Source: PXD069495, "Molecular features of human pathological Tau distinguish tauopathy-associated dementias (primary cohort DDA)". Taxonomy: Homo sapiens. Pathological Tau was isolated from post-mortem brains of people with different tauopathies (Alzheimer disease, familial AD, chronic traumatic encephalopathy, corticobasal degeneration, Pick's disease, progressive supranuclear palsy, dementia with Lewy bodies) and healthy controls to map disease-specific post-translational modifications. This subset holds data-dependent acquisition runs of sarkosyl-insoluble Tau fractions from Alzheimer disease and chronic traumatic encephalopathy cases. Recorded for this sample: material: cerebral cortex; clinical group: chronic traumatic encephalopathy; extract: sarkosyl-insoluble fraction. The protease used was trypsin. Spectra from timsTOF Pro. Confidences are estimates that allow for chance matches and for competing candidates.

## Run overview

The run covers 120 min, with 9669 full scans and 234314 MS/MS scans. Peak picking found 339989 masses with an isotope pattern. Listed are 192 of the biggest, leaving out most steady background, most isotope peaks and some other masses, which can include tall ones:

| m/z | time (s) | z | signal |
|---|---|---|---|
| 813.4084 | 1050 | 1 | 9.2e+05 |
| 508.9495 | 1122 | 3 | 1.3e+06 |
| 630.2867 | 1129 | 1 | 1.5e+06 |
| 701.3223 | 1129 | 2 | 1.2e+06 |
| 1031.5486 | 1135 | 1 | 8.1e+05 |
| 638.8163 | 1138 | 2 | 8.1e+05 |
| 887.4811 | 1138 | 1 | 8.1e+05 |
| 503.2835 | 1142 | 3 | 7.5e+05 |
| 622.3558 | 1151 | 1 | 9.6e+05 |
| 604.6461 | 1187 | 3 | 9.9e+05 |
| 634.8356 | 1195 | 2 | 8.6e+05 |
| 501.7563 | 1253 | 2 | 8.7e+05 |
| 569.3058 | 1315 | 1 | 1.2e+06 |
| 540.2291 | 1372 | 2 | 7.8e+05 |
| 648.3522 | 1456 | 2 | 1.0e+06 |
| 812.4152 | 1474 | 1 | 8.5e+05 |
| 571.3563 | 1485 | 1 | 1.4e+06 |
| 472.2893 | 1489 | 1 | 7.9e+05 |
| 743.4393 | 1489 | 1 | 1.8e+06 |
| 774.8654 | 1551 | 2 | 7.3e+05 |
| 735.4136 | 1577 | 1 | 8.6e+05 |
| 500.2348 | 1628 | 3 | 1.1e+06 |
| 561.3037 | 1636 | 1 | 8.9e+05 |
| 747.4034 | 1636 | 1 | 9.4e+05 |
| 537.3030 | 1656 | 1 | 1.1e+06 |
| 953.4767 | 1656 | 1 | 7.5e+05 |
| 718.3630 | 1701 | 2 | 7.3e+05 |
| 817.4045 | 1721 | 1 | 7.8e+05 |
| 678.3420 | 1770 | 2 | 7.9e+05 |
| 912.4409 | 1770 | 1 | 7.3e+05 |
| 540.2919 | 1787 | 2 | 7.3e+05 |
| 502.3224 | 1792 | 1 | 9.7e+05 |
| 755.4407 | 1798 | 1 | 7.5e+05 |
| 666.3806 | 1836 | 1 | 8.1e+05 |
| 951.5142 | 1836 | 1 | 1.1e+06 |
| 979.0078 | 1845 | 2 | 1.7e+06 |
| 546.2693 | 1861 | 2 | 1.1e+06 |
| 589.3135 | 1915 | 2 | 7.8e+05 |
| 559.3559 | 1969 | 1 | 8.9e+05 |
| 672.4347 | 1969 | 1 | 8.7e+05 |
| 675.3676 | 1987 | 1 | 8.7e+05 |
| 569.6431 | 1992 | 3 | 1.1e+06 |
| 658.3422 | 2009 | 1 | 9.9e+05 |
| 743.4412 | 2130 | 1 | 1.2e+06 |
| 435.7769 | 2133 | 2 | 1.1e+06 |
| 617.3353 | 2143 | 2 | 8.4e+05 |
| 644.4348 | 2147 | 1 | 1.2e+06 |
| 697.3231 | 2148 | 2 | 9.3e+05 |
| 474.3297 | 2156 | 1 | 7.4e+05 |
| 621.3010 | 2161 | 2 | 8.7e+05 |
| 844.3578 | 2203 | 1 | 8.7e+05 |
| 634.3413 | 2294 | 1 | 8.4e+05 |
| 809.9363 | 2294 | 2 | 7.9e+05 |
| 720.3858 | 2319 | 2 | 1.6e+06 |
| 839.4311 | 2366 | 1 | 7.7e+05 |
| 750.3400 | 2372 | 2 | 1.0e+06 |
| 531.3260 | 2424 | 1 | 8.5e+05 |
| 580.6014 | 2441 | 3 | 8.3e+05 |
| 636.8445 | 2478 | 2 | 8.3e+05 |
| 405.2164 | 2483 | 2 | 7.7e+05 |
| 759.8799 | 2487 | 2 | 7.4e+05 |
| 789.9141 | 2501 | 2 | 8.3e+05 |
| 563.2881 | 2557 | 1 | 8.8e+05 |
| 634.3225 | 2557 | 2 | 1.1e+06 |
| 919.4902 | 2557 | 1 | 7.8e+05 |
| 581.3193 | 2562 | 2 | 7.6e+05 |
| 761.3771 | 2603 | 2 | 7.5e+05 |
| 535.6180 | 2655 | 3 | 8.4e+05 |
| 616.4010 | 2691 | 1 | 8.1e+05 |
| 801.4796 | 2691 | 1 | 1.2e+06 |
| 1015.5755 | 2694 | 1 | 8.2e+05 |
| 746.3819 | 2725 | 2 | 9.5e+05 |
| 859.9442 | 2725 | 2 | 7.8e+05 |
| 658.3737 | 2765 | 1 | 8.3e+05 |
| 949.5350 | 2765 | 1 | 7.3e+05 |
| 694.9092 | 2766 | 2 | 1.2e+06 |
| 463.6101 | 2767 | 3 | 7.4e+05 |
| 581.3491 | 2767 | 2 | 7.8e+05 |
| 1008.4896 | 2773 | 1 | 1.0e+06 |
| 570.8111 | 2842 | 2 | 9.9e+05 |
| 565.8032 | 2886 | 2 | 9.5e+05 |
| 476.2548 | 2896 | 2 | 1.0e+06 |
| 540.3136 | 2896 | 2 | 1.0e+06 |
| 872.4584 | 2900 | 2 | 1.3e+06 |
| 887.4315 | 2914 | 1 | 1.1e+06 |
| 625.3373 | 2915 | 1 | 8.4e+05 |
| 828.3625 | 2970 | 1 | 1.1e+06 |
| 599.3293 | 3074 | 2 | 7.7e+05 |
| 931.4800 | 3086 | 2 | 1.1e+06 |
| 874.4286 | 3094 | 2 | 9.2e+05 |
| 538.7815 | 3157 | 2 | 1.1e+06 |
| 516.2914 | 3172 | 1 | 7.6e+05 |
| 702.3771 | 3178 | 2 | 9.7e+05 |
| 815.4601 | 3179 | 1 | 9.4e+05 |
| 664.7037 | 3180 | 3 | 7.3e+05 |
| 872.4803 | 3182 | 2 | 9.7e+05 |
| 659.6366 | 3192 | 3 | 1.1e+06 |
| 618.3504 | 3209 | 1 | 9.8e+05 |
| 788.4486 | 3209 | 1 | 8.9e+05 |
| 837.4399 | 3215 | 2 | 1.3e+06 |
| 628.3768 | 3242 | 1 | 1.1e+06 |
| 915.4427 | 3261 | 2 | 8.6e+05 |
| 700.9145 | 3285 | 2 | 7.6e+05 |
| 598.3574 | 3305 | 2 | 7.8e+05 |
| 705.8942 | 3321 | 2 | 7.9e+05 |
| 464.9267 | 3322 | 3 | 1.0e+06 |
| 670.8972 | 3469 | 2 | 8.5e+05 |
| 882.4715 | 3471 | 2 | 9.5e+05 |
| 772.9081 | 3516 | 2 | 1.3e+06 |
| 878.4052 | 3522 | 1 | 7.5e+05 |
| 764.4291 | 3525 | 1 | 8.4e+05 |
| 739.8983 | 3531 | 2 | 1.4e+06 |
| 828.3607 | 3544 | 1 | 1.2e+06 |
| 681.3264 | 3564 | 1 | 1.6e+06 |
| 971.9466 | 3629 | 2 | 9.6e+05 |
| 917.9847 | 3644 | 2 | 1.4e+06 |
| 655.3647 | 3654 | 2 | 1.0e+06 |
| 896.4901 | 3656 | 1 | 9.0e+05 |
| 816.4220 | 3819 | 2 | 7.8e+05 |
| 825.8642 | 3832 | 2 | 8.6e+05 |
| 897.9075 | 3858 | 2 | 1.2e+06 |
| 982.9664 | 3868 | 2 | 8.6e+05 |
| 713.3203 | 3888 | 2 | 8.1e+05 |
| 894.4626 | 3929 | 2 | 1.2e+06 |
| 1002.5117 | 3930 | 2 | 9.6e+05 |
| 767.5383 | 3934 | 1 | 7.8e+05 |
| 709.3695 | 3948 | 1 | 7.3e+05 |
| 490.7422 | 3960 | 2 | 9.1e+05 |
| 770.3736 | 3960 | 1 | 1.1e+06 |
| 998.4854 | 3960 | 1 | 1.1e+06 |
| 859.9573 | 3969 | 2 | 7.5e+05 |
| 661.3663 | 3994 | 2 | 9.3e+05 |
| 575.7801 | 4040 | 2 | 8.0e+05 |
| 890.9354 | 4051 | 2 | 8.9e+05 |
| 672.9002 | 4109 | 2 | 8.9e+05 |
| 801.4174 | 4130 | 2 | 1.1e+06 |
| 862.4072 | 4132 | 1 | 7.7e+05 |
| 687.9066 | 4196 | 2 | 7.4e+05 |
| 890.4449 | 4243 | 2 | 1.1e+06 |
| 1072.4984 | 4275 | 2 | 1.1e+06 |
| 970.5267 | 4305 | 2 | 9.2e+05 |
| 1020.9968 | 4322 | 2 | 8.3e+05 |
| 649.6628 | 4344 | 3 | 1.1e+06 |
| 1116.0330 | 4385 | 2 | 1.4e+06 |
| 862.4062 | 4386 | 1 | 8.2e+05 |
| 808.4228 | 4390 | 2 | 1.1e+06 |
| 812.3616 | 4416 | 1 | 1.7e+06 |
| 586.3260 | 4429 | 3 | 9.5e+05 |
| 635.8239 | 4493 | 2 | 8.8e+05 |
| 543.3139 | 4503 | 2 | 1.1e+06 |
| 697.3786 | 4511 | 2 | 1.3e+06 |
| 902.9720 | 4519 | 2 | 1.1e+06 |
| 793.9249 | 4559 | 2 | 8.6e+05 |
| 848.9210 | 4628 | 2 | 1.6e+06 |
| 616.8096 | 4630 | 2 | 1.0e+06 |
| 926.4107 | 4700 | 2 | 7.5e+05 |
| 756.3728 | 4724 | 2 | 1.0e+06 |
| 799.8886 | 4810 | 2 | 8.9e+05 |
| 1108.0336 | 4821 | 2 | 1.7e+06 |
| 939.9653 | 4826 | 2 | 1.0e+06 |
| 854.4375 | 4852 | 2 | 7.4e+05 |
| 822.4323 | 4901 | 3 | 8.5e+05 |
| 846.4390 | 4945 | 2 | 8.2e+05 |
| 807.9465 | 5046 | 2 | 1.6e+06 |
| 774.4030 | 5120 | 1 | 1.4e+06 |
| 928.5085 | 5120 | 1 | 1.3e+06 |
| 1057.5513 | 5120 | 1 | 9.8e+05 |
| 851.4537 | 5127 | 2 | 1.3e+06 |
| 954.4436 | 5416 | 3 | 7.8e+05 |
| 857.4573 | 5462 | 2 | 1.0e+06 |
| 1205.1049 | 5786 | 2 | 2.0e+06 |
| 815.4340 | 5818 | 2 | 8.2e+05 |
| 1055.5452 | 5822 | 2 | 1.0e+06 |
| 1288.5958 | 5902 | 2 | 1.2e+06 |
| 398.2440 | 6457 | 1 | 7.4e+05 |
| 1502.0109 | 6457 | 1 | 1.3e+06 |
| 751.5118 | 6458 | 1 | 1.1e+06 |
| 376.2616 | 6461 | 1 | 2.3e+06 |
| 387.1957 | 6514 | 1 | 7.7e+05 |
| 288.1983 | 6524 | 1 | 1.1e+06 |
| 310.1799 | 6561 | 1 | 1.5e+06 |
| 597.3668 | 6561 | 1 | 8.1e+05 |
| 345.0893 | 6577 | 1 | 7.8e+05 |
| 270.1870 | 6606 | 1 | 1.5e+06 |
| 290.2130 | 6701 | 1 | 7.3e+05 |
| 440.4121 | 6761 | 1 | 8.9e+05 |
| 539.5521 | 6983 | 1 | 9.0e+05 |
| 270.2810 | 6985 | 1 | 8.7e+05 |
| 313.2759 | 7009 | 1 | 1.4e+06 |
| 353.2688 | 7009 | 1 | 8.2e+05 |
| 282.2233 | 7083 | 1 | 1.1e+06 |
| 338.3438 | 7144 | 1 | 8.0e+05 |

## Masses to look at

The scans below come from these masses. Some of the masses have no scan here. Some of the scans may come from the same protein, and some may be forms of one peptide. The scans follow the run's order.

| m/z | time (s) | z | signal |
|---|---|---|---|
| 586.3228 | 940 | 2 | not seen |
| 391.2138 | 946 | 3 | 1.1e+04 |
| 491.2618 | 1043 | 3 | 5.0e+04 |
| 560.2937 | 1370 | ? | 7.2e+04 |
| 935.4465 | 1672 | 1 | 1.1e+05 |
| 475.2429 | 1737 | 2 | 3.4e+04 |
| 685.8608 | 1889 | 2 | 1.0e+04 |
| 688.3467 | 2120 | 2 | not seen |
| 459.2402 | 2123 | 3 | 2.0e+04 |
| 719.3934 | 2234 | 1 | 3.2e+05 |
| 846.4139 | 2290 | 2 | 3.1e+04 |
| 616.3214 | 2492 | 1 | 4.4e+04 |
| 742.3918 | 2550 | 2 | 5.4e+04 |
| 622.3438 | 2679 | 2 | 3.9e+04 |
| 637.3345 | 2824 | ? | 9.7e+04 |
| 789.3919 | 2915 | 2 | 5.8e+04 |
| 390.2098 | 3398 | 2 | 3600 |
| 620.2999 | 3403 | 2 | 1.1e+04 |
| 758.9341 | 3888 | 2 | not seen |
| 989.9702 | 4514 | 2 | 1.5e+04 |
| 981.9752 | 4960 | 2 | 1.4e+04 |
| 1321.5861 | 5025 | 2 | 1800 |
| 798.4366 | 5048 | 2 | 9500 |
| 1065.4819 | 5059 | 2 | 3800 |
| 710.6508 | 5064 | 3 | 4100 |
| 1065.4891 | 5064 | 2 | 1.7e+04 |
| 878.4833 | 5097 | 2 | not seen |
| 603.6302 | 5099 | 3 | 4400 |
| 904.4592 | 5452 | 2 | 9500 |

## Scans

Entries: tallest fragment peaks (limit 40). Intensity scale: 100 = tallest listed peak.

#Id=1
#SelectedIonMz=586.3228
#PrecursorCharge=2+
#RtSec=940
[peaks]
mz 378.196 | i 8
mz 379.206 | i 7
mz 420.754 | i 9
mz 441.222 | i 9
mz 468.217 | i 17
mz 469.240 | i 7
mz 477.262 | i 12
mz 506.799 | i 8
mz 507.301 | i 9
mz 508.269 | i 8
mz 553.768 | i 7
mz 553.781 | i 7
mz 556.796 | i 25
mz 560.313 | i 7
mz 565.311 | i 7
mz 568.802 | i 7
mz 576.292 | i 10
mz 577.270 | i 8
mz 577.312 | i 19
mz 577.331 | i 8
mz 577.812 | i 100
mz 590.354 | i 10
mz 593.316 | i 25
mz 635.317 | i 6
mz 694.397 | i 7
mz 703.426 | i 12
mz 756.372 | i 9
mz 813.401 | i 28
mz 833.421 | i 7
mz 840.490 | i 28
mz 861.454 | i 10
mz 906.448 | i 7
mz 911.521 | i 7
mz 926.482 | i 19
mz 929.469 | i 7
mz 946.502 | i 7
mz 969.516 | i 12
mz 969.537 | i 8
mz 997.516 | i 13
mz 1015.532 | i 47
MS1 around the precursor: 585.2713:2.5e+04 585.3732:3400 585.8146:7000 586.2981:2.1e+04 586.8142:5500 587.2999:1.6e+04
Sequence: RPGGPQYGIAR (prob. 99%)
From: Protein-tyrosine kinase 2-beta (PTK2B, Q14289)
Explained peaks: 577.81 -> parent-NH3++ | 1015.53 -> y10 | 813.40 -> b8 | 593.32 -> b6 | 577.31 -> parent-H2O++ | 926.48 -> b9 | 997.52 -> b10 | 861.45 -> y8 | 576.29 -> b6-NH3 | 756.37 -> b7 | 508.27 -> y10++
Probably co-isolated: SATAHIIVGSSK [z=2] - 378.20 -> y4 | 468.22 -> b5 | 590.35 -> y6 | 840.49 -> y8

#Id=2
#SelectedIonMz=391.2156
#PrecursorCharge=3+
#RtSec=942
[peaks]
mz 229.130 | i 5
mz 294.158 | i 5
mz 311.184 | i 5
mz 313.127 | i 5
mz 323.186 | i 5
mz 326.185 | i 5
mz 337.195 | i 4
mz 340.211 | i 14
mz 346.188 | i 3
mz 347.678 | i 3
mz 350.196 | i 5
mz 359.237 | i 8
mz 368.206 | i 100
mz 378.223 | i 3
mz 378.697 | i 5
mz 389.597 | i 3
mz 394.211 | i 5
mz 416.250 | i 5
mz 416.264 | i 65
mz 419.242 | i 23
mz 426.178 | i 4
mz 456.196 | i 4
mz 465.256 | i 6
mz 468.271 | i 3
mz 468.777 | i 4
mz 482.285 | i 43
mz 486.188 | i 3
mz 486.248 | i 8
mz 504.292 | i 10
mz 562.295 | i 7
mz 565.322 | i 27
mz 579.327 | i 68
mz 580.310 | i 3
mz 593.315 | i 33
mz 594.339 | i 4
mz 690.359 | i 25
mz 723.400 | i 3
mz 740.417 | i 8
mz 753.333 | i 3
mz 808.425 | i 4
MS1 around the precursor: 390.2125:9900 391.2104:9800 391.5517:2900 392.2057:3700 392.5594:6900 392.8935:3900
Sequence: RPGGPQYGIAR (prob. 99%)
From: Protein-tyrosine kinase 2-beta (PTK2B, Q14289)
Explained peaks: 368.21 -> b4 | 579.33 -> y5 | 416.26 -> y4 | 593.32 -> b6 | 565.32 -> a6 | 690.36 -> y6-NH3 | 340.21 -> a4 | 359.24 -> y3 | 562.30 -> y5-NH3 | 465.26 -> b5 | 294.16 -> b3-NH3 | 350.20 -> b4-H2O | 229.13 -> y2-NH3 | 378.70 -> b7++ | 311.18 -> b3 | 394.21 -> y7-NH3++

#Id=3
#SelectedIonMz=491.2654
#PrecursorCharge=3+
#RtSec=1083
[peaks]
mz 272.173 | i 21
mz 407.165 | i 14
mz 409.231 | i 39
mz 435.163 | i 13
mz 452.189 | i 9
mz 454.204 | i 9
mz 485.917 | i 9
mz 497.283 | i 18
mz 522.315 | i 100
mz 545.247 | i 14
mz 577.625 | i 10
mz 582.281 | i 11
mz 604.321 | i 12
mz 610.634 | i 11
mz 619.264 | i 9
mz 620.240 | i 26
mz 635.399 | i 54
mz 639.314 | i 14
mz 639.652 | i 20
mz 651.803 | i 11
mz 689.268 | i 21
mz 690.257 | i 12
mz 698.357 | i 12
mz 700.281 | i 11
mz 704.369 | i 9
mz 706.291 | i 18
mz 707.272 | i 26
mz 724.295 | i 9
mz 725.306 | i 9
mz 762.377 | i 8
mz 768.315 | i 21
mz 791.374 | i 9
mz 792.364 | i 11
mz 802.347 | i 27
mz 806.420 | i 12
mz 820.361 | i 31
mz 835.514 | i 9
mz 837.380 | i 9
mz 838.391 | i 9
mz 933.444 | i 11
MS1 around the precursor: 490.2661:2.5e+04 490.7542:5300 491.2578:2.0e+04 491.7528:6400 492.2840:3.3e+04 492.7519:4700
Sequence: QGEHQGSLIIHPR (prob. 99%)
From: Protein-tyrosine kinase 2-beta (PTK2B, Q14289)
Explained peaks: 522.32 -> y4 | 635.40 -> y5 | 409.23 -> y3 | 820.36 -> b8-NH3 | 707.27 -> b7-NH3 | 620.24 -> b6-NH3 | 272.17 -> y2 | 706.29 -> b7-H2O | 435.16 -> b4-NH3 | 933.44 -> b9-NH3 | 838.39 -> b8 iso1 | 835.51 -> y7 | 452.19 -> b4 | 837.38 -> b8 | 619.26 -> b6-H2O | 724.30 -> b7

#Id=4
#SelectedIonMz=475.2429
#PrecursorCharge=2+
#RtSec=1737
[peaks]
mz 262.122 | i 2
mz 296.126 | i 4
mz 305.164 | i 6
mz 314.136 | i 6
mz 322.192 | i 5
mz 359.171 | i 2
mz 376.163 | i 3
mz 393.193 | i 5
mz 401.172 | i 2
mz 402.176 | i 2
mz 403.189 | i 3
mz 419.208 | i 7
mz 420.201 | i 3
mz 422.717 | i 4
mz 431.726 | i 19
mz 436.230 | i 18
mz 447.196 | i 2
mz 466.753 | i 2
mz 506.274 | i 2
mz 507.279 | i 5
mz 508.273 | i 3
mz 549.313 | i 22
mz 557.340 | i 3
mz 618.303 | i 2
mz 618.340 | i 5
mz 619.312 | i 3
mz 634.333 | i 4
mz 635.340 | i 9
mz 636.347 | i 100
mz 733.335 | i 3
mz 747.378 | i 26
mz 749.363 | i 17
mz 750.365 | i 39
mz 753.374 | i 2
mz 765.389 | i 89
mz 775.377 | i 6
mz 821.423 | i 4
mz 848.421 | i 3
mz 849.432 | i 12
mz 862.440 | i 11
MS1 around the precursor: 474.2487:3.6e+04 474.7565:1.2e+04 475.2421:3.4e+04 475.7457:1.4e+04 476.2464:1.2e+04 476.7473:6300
Sequence: SPESINFR (prob. 99%)
From: Protein-tyrosine kinase 2-beta (PTK2B, Q14289)
Explained peaks: 636.35 -> y5 | 765.39 -> y6 | 747.38 -> y6-H2O | 549.31 -> y4 | 431.73 -> y7++ | 436.23 -> y3 | 862.44 -> y7 | 419.21 -> y3-NH3 | 314.14 -> b3 | 775.38 -> b7 | 305.16 -> y2-NH3 | 618.34 -> y5-H2O | 322.19 -> y2 | 296.13 -> b3-H2O | 422.72 -> y7-H2O++ | 619.31 -> y5-NH3 | 262.12 -> internal NF | 401.17 -> b4

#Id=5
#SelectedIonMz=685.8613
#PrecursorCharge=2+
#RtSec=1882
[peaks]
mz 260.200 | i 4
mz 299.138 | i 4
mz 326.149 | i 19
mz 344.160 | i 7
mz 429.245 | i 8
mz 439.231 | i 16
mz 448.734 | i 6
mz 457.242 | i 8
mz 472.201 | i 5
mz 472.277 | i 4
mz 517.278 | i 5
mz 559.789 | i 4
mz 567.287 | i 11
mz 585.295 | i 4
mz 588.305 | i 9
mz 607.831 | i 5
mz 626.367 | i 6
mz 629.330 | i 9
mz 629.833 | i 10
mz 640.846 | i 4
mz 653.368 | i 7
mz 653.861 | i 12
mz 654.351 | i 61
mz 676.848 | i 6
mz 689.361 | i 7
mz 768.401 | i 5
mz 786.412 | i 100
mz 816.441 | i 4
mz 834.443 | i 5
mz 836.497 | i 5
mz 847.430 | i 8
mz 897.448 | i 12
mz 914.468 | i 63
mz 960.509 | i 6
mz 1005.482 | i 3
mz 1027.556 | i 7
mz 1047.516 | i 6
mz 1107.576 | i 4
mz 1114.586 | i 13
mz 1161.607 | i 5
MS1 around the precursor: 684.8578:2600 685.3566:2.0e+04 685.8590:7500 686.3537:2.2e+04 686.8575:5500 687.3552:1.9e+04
Sequence: GAQSIQPTANLDR (prob. 99%)
From: Protein-tyrosine kinase 2-beta (PTK2B, Q14289)
Explained peaks: 786.41 -> y7 | 914.47 -> y8 | 326.15 -> b4-H2O | 439.23 -> b5-H2O | 1114.59 -> y10 | 897.45 -> y8-NH3 | 567.29 -> b6-H2O | 588.31 -> y5 | 457.24 -> b5 | 429.25 -> a5 | 689.36 -> y6 | 344.16 -> b4 | 1027.56 -> y9 | 448.73 -> y8-H2O++ | 676.85 -> parent-H2O++ | 768.40 -> y7-H2O | 517.28 -> y4 | 585.30 -> b6

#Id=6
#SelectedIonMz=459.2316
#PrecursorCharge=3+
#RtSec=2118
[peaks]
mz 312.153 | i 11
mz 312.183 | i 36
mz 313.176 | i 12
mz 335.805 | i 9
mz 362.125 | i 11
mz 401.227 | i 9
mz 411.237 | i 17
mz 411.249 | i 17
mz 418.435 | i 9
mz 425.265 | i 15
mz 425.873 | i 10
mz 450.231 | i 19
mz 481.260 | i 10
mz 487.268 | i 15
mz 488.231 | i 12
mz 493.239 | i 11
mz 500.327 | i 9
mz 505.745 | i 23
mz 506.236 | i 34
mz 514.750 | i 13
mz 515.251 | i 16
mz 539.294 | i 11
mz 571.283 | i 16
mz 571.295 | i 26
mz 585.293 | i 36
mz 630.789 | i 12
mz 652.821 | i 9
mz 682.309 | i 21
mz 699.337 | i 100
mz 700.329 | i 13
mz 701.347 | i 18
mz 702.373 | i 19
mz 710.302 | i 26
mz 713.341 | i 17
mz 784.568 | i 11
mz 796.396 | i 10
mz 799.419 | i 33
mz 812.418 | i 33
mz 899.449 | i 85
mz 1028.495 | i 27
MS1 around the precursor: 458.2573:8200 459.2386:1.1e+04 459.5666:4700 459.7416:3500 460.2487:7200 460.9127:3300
Sequence: AYLESINC(pam)VHR (prob. 99%)
From: Protein-tyrosine kinase 2-beta (PTK2B, Q14289)
Explained peaks: 699.34 -> y5 | 899.45 -> y7 | 312.18 -> y2 | 585.29 -> y4 | 506.24 -> y8-NH3++ | 812.42 -> y6 | 1028.50 -> y8 | 571.30 -> y9++ | 505.75 -> y8-H2O++ | 682.31 -> y5-NH3 | 450.23 -> y7++ | 411.25 -> y3 | 515.25 -> y8++ iso1 | 514.75 -> y8++ | 652.82 -> y10++

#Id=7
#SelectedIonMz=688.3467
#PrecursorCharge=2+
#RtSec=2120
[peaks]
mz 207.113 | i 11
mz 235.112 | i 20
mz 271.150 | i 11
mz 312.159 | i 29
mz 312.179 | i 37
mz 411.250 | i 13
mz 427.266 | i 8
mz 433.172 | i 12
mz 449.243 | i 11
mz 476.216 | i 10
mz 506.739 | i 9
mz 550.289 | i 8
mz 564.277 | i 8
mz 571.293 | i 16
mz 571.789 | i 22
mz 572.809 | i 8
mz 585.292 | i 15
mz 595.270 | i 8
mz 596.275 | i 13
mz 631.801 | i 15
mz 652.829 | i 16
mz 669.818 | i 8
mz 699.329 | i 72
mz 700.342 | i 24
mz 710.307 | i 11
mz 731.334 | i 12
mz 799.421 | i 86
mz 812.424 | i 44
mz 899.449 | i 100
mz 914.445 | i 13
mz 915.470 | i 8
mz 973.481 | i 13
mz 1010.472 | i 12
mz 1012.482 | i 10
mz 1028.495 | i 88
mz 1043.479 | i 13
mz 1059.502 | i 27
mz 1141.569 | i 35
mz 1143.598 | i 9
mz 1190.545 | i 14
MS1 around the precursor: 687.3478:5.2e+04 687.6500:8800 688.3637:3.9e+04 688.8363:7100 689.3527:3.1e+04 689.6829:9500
The same neutral mass as scan 6, in a different charge state and at about the same time. Shared peaks include that scan's y3, y4, y5, y6, y7, y8, y9++ and y10++.
Sequence: AYLESINC(pam)VHR (prob. 99%)
From: Protein-tyrosine kinase 2-beta (PTK2B, Q14289)
Explained peaks: 899.45 -> y7 | 1028.50 -> y8 | 699.33 -> y5 | 812.42 -> y6 | 312.18 -> y2 | 1141.57 -> y9 | 235.11 -> b2 | 571.29 -> y9++ | 652.83 -> y10++ | 585.29 -> y4 | 411.25 -> y3 | 1010.47 -> y8-H2O | 207.11 -> a2 | 564.28 -> b5

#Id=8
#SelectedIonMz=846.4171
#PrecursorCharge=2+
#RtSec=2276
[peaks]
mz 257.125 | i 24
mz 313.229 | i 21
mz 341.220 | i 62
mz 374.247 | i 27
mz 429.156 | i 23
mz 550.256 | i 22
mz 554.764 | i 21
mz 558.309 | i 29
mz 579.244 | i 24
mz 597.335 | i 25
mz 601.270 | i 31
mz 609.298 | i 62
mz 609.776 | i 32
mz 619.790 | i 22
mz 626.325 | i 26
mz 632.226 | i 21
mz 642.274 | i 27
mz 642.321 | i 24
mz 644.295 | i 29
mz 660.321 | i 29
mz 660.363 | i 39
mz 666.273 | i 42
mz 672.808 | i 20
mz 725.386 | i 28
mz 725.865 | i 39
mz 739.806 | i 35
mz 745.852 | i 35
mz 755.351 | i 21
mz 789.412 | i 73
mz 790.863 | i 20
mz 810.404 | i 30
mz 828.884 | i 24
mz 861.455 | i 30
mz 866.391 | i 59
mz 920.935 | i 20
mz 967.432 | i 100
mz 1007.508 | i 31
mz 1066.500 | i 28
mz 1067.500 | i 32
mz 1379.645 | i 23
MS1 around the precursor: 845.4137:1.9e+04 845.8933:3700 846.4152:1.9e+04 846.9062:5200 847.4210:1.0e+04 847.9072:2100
Sequence: LAQQNAVTSLSEEC(pam)K (prob. 90%)
From: Protein-tyrosine kinase 2-beta (PTK2B, Q14289)
Explained peaks: 967.43 -> y8 | 609.30 -> b6-NH3 | 866.39 -> y7 | 666.27 -> y5 | 745.85 -> y13-NH3++ | 1067.50 -> y9 iso1 | 725.39 -> b7 | 1066.50 -> y9 | 626.33 -> b6 | 579.24 -> y4 | 1379.65 -> y12

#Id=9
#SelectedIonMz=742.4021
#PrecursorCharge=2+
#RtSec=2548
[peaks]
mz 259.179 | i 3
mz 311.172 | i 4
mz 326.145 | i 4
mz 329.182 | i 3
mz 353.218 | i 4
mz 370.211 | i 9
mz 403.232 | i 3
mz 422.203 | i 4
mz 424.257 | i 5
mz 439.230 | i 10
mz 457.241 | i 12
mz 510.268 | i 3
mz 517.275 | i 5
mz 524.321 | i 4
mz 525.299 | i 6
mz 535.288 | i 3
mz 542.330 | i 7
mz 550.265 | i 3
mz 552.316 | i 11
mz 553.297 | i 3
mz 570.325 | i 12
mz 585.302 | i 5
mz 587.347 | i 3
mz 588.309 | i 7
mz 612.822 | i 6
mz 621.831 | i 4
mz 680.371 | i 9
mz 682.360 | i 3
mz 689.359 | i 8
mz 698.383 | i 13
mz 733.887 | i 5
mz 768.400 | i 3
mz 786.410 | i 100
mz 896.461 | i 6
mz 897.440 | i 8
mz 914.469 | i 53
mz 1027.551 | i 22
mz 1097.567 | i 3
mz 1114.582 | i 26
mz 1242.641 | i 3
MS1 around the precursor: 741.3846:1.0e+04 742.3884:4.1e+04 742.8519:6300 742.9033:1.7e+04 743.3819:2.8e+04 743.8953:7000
Against scan 5, this peptide measures about 113.08 Da heavier. Shared peaks include scan 5's y4, y5, y6, y7, y8, y9 and y10. Shifted by that mass: scan 5's b4 to 457.24 (b5 here), b5 to 570.33 (b6 here), b6 to 698.38 (b7 here).
Sequence: LGAQSIQPTANLDR (prob. 99%)
From: Protein-tyrosine kinase 2-beta (PTK2B, Q14289)
Explained peaks: 786.41 -> y7 | 914.47 -> y8 | 1114.58 -> y10 | 1027.55 -> y9 | 698.38 -> b7 | 457.24 -> b5 | 570.33 -> b6 | 552.32 -> b6-H2O | 439.23 -> b5-H2O | 370.21 -> b4 | 680.37 -> b7-H2O | 689.36 -> y6 | 897.44 -> y8-NH3 | 588.31 -> y5 | 542.33 -> a6 | 896.46 -> y8-H2O | 612.82 -> y11-H2O++ | 733.89 -> parent-NH3++ | 517.28 -> y4 | 311.17 -> internal QSI-H2O | 621.83 -> y11++ | 329.18 -> internal QSI | 553.30 -> b6-NH3 | 1242.64 -> y11 | 403.23 -> y3 | 768.40 -> y7-H2O | 1097.57 -> y10-NH3

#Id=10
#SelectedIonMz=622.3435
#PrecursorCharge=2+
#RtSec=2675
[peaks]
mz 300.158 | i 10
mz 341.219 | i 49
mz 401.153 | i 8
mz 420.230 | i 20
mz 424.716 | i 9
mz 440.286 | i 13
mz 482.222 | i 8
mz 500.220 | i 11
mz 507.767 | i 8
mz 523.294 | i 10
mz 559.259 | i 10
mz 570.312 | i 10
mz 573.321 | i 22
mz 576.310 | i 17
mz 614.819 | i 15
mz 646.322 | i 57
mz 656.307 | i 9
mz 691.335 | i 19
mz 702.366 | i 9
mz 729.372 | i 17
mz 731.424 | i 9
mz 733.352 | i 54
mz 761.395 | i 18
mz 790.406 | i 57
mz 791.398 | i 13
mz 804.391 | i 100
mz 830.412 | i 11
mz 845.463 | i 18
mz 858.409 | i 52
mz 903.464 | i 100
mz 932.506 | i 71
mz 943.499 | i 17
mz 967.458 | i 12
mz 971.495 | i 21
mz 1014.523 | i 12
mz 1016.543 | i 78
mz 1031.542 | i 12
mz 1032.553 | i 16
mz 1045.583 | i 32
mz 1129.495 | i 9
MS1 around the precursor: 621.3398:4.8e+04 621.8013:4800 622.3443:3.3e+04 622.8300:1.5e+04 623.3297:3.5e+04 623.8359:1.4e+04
Sequence: NILVASPEC(pam)VK (prob. 99%)
From: Protein-tyrosine kinase 2-beta (PTK2B, Q14289)
Explained peaks: 903.46 -> y8 | 804.39 -> y7 | 1016.54 -> y9 | 646.32 -> y5 | 733.35 -> y6 | 341.22 -> b3 | 420.23 -> y3 | 440.29 -> b4 | 500.22 -> internal PEC(pam)V

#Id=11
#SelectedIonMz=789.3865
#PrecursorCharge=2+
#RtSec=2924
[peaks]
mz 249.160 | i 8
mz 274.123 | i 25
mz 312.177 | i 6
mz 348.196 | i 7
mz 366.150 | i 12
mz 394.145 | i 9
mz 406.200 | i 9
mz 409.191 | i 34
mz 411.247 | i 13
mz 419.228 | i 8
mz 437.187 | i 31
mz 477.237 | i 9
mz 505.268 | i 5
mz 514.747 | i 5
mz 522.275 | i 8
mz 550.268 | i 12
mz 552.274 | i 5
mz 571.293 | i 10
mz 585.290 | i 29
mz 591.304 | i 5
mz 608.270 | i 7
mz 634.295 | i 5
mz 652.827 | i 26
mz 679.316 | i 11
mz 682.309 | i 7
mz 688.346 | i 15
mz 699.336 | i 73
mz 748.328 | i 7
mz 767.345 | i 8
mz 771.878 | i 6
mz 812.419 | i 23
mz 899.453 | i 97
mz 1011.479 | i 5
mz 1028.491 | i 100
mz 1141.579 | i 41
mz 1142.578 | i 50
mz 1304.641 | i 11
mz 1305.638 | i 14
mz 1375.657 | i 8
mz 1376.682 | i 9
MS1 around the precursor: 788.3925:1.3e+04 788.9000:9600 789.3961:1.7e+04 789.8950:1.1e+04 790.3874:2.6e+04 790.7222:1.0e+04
Relative to scan 7, this peptide measures about 202.08 Da heavier. The peaks in common include scan 7's y4, y5, y6, y7, y8, y9, y9++ and y10++. Shifted by that mass: that scan's b2 to 437.19 (b4 here).
Sequence: AMAYLESINC(pam)VHR (prob. 99%)
From: Protein-tyrosine kinase 2-beta (PTK2B, Q14289)
Explained peaks: 1028.49 -> y8 | 899.45 -> y7 | 699.34 -> y5 | 1142.58 -> y9 iso1 | 1141.58 -> y9 | 409.19 -> a4 | 437.19 -> b4 | 585.29 -> y4 | 652.83 -> y10++ | 274.12 -> b3 | 812.42 -> y6 | 688.35 -> y11++ | 1305.64 -> y10 iso1 | 411.25 -> y3 | 550.27 -> b5 | 366.15 -> internal MAY | 679.32 -> b6 | 1304.64 -> y10 | 571.29 -> y9++ | 406.20 -> internal YLE | 477.24 -> internal AYLE | 1375.66 -> y11 | 522.28 -> a5 | 682.31 -> y5-NH3 | 748.33 -> b7-H2O | 312.18 -> y2 | 1011.48 -> y8-NH3 | 514.75 -> y8++

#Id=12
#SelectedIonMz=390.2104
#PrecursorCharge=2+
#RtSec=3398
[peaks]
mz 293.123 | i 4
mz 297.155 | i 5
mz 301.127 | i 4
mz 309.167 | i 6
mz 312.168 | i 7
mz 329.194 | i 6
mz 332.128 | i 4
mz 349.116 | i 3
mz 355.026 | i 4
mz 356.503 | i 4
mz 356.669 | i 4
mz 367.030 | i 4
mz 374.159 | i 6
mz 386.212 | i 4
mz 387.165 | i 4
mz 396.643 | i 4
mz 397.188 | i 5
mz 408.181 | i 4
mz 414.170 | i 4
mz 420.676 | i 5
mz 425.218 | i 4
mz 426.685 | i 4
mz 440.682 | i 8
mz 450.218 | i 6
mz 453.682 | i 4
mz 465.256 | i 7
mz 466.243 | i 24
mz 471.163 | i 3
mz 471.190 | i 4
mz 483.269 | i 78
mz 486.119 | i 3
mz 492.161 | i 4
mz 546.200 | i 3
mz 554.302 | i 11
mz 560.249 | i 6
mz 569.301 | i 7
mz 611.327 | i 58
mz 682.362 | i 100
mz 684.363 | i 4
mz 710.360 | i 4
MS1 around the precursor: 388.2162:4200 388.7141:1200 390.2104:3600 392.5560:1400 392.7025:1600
Sequence: PAGAPGPGR (prob. 99%)
From: Immunoglobulin superfamily member 8 (IGSF8, Q969P0)
Explained peaks: 682.36 -> y8 | 483.27 -> y5 | 611.33 -> y7 | 466.24 -> y5-NH3 | 554.30 -> y6 | 312.17 -> y3-NH3 | 329.19 -> y3 | 297.16 -> b4 | 386.21 -> y4

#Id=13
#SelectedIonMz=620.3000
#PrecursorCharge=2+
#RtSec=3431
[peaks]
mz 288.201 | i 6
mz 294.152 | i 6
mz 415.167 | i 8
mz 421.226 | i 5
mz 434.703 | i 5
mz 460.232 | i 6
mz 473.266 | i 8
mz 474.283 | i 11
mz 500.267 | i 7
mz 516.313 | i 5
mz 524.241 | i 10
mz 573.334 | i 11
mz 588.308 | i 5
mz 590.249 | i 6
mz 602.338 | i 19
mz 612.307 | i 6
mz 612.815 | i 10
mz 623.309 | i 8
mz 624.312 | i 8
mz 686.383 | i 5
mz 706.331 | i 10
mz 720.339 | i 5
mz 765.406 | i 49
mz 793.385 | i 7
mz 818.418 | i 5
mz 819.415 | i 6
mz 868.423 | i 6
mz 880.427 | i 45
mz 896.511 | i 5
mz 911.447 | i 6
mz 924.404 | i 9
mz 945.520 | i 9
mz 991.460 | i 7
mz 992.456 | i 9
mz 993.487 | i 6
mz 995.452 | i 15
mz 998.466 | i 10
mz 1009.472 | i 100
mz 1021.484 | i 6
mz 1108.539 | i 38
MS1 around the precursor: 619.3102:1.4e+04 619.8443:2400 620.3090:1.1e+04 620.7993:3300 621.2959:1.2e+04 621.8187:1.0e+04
Sequence: MVEDYQWLR (prob. 99%)
From: Protein-tyrosine kinase 2-beta (PTK2B, Q14289)
Explained peaks: 1009.47 -> y7 | 765.41 -> y5 | 880.43 -> y6 | 1108.54 -> y8 | 602.34 -> y4 | 474.28 -> y3 | 992.46 -> y7-NH3 | 991.46 -> y7-H2O | 288.20 -> y2

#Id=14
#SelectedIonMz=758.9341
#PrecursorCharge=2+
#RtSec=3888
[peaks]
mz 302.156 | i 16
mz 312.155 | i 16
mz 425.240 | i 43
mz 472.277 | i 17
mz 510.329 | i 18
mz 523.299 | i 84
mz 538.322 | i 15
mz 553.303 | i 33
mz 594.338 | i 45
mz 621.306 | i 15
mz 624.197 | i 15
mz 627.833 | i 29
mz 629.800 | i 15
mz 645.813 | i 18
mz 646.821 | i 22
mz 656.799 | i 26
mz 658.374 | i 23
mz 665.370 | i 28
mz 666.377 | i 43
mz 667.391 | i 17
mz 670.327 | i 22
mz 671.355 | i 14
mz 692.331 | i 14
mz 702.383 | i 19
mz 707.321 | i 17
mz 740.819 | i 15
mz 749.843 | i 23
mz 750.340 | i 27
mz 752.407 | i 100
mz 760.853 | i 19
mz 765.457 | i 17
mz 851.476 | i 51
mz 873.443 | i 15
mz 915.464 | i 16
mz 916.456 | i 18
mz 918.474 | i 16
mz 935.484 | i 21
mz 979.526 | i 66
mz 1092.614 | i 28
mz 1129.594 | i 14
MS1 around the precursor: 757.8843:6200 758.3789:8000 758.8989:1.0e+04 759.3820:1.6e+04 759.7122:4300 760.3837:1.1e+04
Sequence: LPDVLQVSAAPPGPR (prob. 99%)
From: Immunoglobulin superfamily member 8 (IGSF8, Q969P0)
Explained peaks: 752.41 -> y8 | 523.30 -> y5 | 979.53 -> y10 | 851.48 -> y9 | 594.34 -> y6 | 425.24 -> b4 | 666.38 -> b6 | 665.37 -> y7 | 1092.61 -> y11 | 702.38 -> y14++ | 510.33 -> a5 | 765.46 -> b7 | 312.16 -> internal PDV | 538.32 -> b5

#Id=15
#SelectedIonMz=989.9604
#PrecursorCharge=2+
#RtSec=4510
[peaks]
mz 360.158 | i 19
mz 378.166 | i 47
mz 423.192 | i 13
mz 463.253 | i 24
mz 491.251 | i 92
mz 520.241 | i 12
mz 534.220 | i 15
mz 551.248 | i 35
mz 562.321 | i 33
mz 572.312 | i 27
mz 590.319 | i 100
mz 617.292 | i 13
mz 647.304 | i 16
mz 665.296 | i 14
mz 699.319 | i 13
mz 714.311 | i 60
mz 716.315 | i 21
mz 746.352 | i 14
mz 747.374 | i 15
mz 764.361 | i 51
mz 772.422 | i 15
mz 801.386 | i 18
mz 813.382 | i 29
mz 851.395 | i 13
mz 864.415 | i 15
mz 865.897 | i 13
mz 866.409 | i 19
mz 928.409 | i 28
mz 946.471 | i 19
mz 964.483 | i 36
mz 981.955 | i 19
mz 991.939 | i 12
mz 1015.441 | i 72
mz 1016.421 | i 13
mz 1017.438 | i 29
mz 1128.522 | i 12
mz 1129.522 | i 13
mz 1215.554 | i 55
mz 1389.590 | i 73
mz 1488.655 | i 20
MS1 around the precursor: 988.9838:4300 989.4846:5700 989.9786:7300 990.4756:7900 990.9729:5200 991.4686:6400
Sequence: FTELVC(pam)SLSDVYQM(ox)EK (prob. 99%)
From: Protein-tyrosine kinase 2-beta (PTK2B, Q14289)
Explained peaks: 590.32 -> b5 | 491.25 -> b4 | 1389.59 -> y11 | 1015.44 -> y8 | 714.31 -> y5 | 1215.55 -> y10 | 764.36 -> b6 | 378.17 -> b3 | 964.48 -> b8 | 551.25 -> y4 | 562.32 -> a5 | 813.38 -> y6 | 928.41 -> y7 | 572.31 -> b5-H2O | 463.25 -> a4 | 1488.66 -> y12 | 946.47 -> b8-H2O | 360.16 -> b3-H2O | 801.39 -> y13++ | 534.22 -> y4-NH3 | 864.42 -> y7-CH4SO | 746.35 -> b6-H2O | 1129.52 -> y9 iso1 | 851.40 -> b7 | 423.19 -> y3 | 865.90 -> y14++ | 1128.52 -> y9

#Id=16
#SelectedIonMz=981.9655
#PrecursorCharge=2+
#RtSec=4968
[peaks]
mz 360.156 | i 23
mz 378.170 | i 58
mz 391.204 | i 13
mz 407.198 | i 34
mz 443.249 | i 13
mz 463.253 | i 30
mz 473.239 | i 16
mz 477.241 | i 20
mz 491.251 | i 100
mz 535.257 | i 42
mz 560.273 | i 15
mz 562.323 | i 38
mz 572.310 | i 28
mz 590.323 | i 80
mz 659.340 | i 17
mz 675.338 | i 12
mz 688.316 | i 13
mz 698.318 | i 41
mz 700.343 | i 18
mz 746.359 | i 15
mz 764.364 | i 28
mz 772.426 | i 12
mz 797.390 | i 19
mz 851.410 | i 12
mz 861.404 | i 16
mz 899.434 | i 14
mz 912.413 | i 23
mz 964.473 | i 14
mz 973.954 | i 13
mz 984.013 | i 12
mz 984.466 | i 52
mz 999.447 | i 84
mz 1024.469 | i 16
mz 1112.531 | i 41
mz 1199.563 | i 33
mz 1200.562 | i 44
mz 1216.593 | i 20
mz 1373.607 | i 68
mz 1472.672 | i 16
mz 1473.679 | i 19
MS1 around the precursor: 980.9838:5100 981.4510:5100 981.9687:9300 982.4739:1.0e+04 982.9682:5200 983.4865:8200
Against scan 15, the neutral mass is about 15.99 Da lighter. Recurring here: that scan's b3, b4, b5, b6, b7 and b8. Moved by the same mass: that scan's y3 to 407.20, y4 to 535.26, y5 to 698.32, y6 to 797.39, y7 to 912.41.
Sequence: FTELVC(pam)SLSDVYQMEK (prob. 99%)
From: Protein-tyrosine kinase 2-beta (PTK2B, Q14289)
Explained peaks: 491.25 -> b4 | 999.45 -> y8 | 590.32 -> b5 | 1373.61 -> y11 | 378.17 -> b3 | 1200.56 -> y10 iso1 | 535.26 -> y4 | 698.32 -> y5 | 1112.53 -> y9 | 562.32 -> a5 | 407.20 -> y3 | 1199.56 -> y10 | 463.25 -> a4 | 764.36 -> b6 | 572.31 -> b5-H2O | 360.16 -> b3-H2O | 912.41 -> y7 | 1473.68 -> y12 iso1 | 797.39 -> y6 | 1472.67 -> y12 | 473.24 -> b4-H2O | 746.36 -> b6-H2O | 964.47 -> b8 | 899.43 -> y15-H2O++ | 443.25 -> internal TELV | 851.41 -> b7

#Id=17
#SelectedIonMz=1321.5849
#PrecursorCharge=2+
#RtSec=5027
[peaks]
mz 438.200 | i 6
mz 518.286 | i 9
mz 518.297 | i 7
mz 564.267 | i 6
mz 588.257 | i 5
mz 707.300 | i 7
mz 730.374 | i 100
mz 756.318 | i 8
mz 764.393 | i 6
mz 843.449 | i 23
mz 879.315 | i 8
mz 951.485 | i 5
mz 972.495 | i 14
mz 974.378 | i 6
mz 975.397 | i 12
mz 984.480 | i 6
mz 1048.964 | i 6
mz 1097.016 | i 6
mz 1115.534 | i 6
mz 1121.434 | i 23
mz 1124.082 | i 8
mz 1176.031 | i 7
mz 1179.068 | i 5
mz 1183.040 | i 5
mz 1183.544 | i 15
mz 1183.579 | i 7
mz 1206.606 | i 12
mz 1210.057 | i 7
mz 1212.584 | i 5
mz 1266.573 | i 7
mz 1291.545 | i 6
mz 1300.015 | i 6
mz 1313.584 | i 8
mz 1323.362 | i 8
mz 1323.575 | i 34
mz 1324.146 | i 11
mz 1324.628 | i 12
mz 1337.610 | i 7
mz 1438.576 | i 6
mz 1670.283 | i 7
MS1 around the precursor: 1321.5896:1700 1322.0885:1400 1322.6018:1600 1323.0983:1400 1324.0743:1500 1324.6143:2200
Sequence: SHLSESC(triox)SIESDIYAEIPDETLR (prob. 35%)
From: Protein-tyrosine kinase 2-beta (PTK2B, Q14289), if the peptide is right
Explained peaks: 730.37 -> y6 | 1121.43 -> b10 | 843.45 -> y7 | 972.50 -> y8 | 1206.61 -> y10 | 879.32 -> b8 | 518.30 -> y4 | 974.38 -> b9-H2O

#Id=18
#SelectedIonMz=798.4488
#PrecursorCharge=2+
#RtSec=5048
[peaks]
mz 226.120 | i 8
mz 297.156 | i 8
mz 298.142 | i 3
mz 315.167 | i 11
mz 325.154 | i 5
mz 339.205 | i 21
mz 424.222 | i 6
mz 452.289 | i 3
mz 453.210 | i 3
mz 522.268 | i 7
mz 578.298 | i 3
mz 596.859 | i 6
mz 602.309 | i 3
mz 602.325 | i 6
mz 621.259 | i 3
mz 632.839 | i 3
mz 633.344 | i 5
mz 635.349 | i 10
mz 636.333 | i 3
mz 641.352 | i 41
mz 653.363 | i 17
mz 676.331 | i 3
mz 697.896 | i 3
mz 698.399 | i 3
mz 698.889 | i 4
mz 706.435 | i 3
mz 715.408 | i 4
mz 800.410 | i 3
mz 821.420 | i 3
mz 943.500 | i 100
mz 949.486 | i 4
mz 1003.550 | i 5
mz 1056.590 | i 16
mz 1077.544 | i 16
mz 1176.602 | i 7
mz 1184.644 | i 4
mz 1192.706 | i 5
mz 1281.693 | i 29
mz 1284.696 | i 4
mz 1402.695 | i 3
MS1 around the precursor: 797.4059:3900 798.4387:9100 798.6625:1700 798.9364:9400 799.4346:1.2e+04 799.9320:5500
Sequence: NSLPQIPMLNLEAR (prob. 90%)
From: Protein-tyrosine kinase 2-beta (PTK2B, Q14289)
Explained peaks: 943.50 -> y8 | 641.35 -> y11++ | 1281.69 -> y11 | 339.21 -> internal LPQ | 653.36 -> b6 | 1056.59 -> y9 | 315.17 -> b3 | 635.35 -> b6-H2O | 226.12 -> internal PQ | 297.16 -> b3-H2O | 522.27 -> b5-H2O | 602.33 -> y5 | 633.34 -> y11-NH3++ iso1 | 715.41 -> y6 | 1184.64 -> y10 | 452.29 -> internal LPQI | 632.84 -> y11-NH3++ | 698.40 -> y12++ iso1 | 298.14 -> b3-NH3 | 636.33 -> b6-NH3 | 697.90 -> y12++

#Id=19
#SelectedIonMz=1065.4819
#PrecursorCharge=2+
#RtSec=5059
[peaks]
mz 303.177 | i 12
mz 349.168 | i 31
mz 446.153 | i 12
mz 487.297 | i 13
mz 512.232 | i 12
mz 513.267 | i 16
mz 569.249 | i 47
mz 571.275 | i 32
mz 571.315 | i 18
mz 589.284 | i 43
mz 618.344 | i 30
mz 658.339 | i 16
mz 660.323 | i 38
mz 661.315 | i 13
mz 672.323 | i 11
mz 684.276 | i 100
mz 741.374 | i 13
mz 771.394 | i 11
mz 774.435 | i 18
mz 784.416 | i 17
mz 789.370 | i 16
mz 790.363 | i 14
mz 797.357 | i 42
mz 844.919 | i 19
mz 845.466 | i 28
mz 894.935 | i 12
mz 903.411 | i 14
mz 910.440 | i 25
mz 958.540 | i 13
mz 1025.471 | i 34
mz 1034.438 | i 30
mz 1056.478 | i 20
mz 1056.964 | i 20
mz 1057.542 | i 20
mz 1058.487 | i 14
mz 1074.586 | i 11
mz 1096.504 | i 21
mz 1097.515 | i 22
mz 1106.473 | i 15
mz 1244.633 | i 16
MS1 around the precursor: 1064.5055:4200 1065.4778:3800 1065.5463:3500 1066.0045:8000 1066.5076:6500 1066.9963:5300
Sequence: TSSLAEAENMADLIDGYC(pam)R (prob. 99%)
From: Protein-tyrosine kinase 2-beta (PTK2B, Q14289)
Explained peaks: 684.28 -> y5 | 569.25 -> y4 | 589.28 -> b6 | 797.36 -> y6 | 660.32 -> b7 | 1025.47 -> y8 | 571.28 -> b6-H2O | 349.17 -> y2 | 1034.44 -> b10 | 910.44 -> y7 | 1097.52 -> y9 iso1 | 1096.50 -> y9 | 1056.48 -> parent-H2O++ | 1056.96 -> parent-NH3++ | 789.37 -> b8 | 903.41 -> b9 | 512.23 -> y3
Probably co-isolated: VIESTQDLGNDLAGVMALQR [z=2] - 303.18 -> y2 | 487.30 -> y4 | 658.34 -> b6 | 845.47 -> y8 | 1244.63 -> y12

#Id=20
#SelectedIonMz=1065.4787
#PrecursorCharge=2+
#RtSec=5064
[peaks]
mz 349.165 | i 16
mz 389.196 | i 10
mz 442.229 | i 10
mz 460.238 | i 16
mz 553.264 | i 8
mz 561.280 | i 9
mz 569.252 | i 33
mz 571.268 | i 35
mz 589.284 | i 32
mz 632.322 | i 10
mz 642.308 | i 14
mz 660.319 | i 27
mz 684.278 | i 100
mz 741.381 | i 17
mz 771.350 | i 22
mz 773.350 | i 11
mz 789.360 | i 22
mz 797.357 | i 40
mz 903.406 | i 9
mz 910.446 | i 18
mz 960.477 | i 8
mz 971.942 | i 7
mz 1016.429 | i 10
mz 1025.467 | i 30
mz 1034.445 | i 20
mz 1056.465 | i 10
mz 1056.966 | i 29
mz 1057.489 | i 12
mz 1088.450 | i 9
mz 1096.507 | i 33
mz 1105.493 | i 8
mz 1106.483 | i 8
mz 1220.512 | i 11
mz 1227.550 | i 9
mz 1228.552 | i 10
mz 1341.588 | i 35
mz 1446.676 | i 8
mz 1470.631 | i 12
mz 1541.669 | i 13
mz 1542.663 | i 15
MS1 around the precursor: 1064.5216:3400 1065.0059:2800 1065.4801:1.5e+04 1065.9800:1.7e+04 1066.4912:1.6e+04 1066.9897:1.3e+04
Same precursor as scan 19 and at about the same time. The peaks in common include that scan's b10, y2, y4, y5, y6, y7, y8 and y9.
Sequence: TSSLAEAENMADLIDGYC(pam)R (prob. 99%)
From: Protein-tyrosine kinase 2-beta (PTK2B, Q14289)
Explained peaks: 684.28 -> y5 | 797.36 -> y6 | 571.27 -> b6-H2O | 1341.59 -> y11 | 1096.51 -> y9 | 569.25 -> y4 | 589.28 -> b6 | 1025.47 -> y8 | 1056.97 -> parent-NH3++ | 660.32 -> b7 | 789.36 -> b8 | 771.35 -> y13++ | 1034.45 -> b10 | 910.45 -> y7 | 460.24 -> b5 | 349.17 -> y2 | 1542.66 -> y13 iso1 | 642.31 -> b7-H2O | 1541.67 -> y13 | 1470.63 -> y12 | 1220.51 -> b12 | 389.20 -> b4 | 442.23 -> b5-H2O | 1228.55 -> y10 iso1 | 1056.47 -> parent-H2O++ | 632.32 -> a7 | 1016.43 -> b10-H2O | 903.41 -> b9 | 1227.55 -> y10 | 1088.45 -> b11-NH3 | 1446.68 -> b14 | 1105.49 -> b11

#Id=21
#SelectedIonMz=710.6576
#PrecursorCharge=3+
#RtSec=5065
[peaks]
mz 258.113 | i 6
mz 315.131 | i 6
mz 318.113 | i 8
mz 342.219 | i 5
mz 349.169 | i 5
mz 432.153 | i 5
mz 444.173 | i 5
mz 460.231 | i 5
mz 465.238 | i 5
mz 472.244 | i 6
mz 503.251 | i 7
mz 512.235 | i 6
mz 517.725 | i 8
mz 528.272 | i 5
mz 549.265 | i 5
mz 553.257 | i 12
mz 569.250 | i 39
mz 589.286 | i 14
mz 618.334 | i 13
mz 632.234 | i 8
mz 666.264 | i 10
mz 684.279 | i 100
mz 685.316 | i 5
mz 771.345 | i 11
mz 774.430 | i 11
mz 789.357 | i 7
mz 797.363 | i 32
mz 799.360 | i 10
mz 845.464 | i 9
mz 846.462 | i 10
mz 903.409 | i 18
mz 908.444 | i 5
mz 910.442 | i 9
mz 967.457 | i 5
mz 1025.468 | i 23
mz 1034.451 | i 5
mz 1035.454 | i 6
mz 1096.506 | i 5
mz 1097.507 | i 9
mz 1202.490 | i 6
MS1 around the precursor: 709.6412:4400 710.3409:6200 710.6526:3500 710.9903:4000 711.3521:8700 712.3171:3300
The same neutral mass as scan 19, at another charge and at about the same time. Shared peaks include that scan's y2, y3, y4, y5, y6, y7, y8 and y9.
Sequence: TSSLAEAENMADLIDGYC(pam)R (prob. 99%)
From: Protein-tyrosine kinase 2-beta (PTK2B, Q14289)
Explained peaks: 684.28 -> y5 | 569.25 -> y4 | 797.36 -> y6 | 1025.47 -> y8 | 903.41 -> b9 | 589.29 -> b6 | 771.35 -> y13++ | 666.26 -> y5-H2O | 910.44 -> y7 | 318.11 -> internal MAD | 789.36 -> b8 | 512.24 -> y3 | 1202.49 -> b12-H2O | 315.13 -> internal AEN | 258.11 -> b3-H2O | 1035.45 -> b10 iso1 | 432.15 -> internal NMAD | 349.17 -> y2 | 1096.51 -> y9 | 1034.45 -> b10 | 444.17 -> internal EAEN

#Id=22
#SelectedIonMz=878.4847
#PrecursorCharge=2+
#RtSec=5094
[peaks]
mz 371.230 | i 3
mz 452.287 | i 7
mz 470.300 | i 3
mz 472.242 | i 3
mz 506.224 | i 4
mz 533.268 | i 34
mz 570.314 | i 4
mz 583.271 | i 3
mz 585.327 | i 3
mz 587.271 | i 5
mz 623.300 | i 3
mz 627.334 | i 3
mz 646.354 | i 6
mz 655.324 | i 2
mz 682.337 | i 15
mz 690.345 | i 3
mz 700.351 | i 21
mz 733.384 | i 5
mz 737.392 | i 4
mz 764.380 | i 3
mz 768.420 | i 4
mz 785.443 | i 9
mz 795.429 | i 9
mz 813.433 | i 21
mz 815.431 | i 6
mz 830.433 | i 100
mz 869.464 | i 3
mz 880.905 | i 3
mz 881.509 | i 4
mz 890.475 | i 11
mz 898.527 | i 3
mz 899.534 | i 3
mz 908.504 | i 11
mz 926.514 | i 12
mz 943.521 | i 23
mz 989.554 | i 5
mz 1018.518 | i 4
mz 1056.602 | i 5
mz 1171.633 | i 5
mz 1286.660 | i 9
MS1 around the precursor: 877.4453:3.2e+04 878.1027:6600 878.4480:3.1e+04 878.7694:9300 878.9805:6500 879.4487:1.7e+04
Sequence: LIGSVDDLLPSLPSSSR (prob. 99%)
From: Protein-tyrosine kinase 2-beta (PTK2B, Q14289)
Explained peaks: 830.43 -> y8 | 533.27 -> y5 | 943.52 -> y9 | 700.35 -> b7 | 813.43 -> b8 | 682.34 -> b7-H2O | 926.51 -> b9 | 908.50 -> b9-H2O | 1286.66 -> y12 | 795.43 -> b8-H2O | 785.44 -> a8 | 452.29 -> b5-H2O | 646.35 -> y6 | 1056.60 -> y10 | 733.38 -> y7 | 1171.63 -> y11 | 585.33 -> b6 | 470.30 -> b5 | 899.53 -> a9 iso1 | 371.23 -> b4 | 898.53 -> a9 | 869.46 -> parent-H2O++
Probably co-isolated: SSSFTLLQSLAIEDSR [z=2] - 506.22 -> y4 | 623.30 -> b6 | 690.35 -> y6 | 1018.52 -> y9

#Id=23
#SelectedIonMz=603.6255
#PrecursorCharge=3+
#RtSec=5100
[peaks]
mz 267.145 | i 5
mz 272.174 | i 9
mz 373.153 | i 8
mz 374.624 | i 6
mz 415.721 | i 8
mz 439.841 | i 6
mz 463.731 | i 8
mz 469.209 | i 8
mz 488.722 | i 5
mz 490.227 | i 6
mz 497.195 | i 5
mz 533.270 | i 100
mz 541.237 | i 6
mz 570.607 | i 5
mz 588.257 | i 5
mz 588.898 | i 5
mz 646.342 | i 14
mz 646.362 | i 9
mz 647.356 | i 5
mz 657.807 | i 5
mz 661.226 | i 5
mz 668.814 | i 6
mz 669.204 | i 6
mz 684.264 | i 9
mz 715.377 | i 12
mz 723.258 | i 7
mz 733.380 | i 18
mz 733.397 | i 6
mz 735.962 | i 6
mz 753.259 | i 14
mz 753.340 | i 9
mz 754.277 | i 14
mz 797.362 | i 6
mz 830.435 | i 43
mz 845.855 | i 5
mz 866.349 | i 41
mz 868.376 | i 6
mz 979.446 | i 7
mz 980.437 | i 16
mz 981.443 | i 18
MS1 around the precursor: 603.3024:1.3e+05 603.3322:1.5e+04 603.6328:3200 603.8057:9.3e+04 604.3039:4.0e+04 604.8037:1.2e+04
Sequence: LIGSVDDLLPSLPSSSR with an iron(III) ion in place of three protons (+52.911 Da) (unlocalised) (prob. 40%)
From: Protein-tyrosine kinase 2-beta (PTK2B, Q14289), if the peptide is right
Explained peaks: 533.27 -> y5 | 830.44 -> y8 | 866.35 -> b8 | 733.38 -> y7 | 753.26 -> b7 | 646.34 -> y6 | 715.38 -> y7-H2O | 415.72 -> y8++ | 979.45 -> b9

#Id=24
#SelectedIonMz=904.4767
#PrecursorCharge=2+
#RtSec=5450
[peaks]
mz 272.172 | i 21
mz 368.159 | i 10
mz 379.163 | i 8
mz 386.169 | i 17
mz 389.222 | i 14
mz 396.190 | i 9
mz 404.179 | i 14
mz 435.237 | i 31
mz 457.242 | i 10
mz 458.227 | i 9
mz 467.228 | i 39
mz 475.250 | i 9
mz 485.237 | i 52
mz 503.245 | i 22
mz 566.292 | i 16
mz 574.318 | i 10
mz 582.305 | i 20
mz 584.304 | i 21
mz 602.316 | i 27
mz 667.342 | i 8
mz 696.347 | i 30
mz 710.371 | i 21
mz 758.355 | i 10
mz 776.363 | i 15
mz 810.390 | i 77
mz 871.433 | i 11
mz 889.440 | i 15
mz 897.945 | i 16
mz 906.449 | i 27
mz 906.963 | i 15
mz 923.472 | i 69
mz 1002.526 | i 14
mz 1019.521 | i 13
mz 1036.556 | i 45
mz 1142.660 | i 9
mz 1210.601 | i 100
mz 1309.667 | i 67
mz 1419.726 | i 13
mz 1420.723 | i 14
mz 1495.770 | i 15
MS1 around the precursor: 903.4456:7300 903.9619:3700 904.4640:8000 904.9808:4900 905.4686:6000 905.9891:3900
Sequence: LFQPFGVIDEC(pam)TVLR (prob. 60%)
From: CUGBP Elav-like family member 5 (CELF5, Q8N6W0), if the peptide is right
Explained peaks: 906.45 -> y7 | 710.37 -> y12++ | 1420.72 -> y12 iso1 | 389.22 -> b3 | 1419.73 -> y12 | 1019.52 -> y8

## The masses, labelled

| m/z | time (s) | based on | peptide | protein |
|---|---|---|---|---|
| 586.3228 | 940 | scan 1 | RPGGPQYGIAR | PTK2B |
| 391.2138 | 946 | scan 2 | RPGGPQYGIAR | PTK2B |
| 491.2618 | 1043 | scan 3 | QGEHQGSLIIHPR | PTK2B |
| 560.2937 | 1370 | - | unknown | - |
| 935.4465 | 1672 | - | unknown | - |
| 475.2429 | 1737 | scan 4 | SPESINFR | PTK2B |
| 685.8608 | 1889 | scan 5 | GAQSIQPTANLDR | PTK2B |
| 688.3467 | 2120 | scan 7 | AYLESINC(pam)VHR | PTK2B |
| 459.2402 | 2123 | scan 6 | AYLESINC(pam)VHR | PTK2B |
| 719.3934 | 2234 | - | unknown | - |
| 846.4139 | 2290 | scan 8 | LAQQNAVTSLSEEC(pam)K | PTK2B |
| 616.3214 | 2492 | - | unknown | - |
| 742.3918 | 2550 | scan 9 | LGAQSIQPTANLDR | PTK2B |
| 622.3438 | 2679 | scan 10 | NILVASPEC(pam)VK | PTK2B |
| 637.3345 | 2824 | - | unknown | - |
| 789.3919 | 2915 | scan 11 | AMAYLESINC(pam)VHR | PTK2B |
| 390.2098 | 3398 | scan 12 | PAGAPGPGR | IGSF8 |
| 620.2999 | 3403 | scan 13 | MVEDYQWLR | PTK2B |
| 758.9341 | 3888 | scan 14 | LPDVLQVSAAPPGPR | IGSF8 |
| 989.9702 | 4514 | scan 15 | FTELVC(pam)SLSDVYQM(ox)EK | PTK2B |
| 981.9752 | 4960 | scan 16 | FTELVC(pam)SLSDVYQMEK | PTK2B |
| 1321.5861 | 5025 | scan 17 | SHLSESC(triox)SIESDIYAEIPDETLR (only a guess) | PTK2B, if the peptide is right |
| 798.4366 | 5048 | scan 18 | NSLPQIPMLNLEAR | PTK2B |
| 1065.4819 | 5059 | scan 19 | TSSLAEAENMADLIDGYC(pam)R | PTK2B |
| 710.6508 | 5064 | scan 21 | TSSLAEAENMADLIDGYC(pam)R | PTK2B |
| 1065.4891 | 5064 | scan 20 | TSSLAEAENMADLIDGYC(pam)R | PTK2B |
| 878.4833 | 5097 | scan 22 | LIGSVDDLLPSLPSSSR | PTK2B |
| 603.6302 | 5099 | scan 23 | LIGSVDDLLPSLPSSSR and an iron(III) ion in place of three protons (+52.911 Da), position not fixed by the fragments (only a guess) | PTK2B, if the peptide is right |
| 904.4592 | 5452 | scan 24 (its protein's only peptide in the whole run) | LFQPFGVIDEC(pam)TVLR (uncertain) | CELF5, if the peptide is right (rests on one peptide) |

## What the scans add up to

- Scans 1, 2, 3, 4, 5, 6, 7, 8, 9, 10, 11, 13, 15, 16, 18, 19, 20, 21 and 22: 14 peptides of Protein-tyrosine kinase 2-beta (PTK2B, Q14289). These scans cover residues 335-353, 355-367, 374-387, 412-422, 536-548, 554-564, 593-600, 672-687, 815-823, 862-875, 920-936 and 959-973 of its 1009 residues. Scans 17 and 23 may belong here too.
- Scans 12 and 14: 2 peptides of Immunoglobulin superfamily member 8 (IGSF8, Q969P0). These scans cover residues 149-163 and 349-357 of its 613 residues.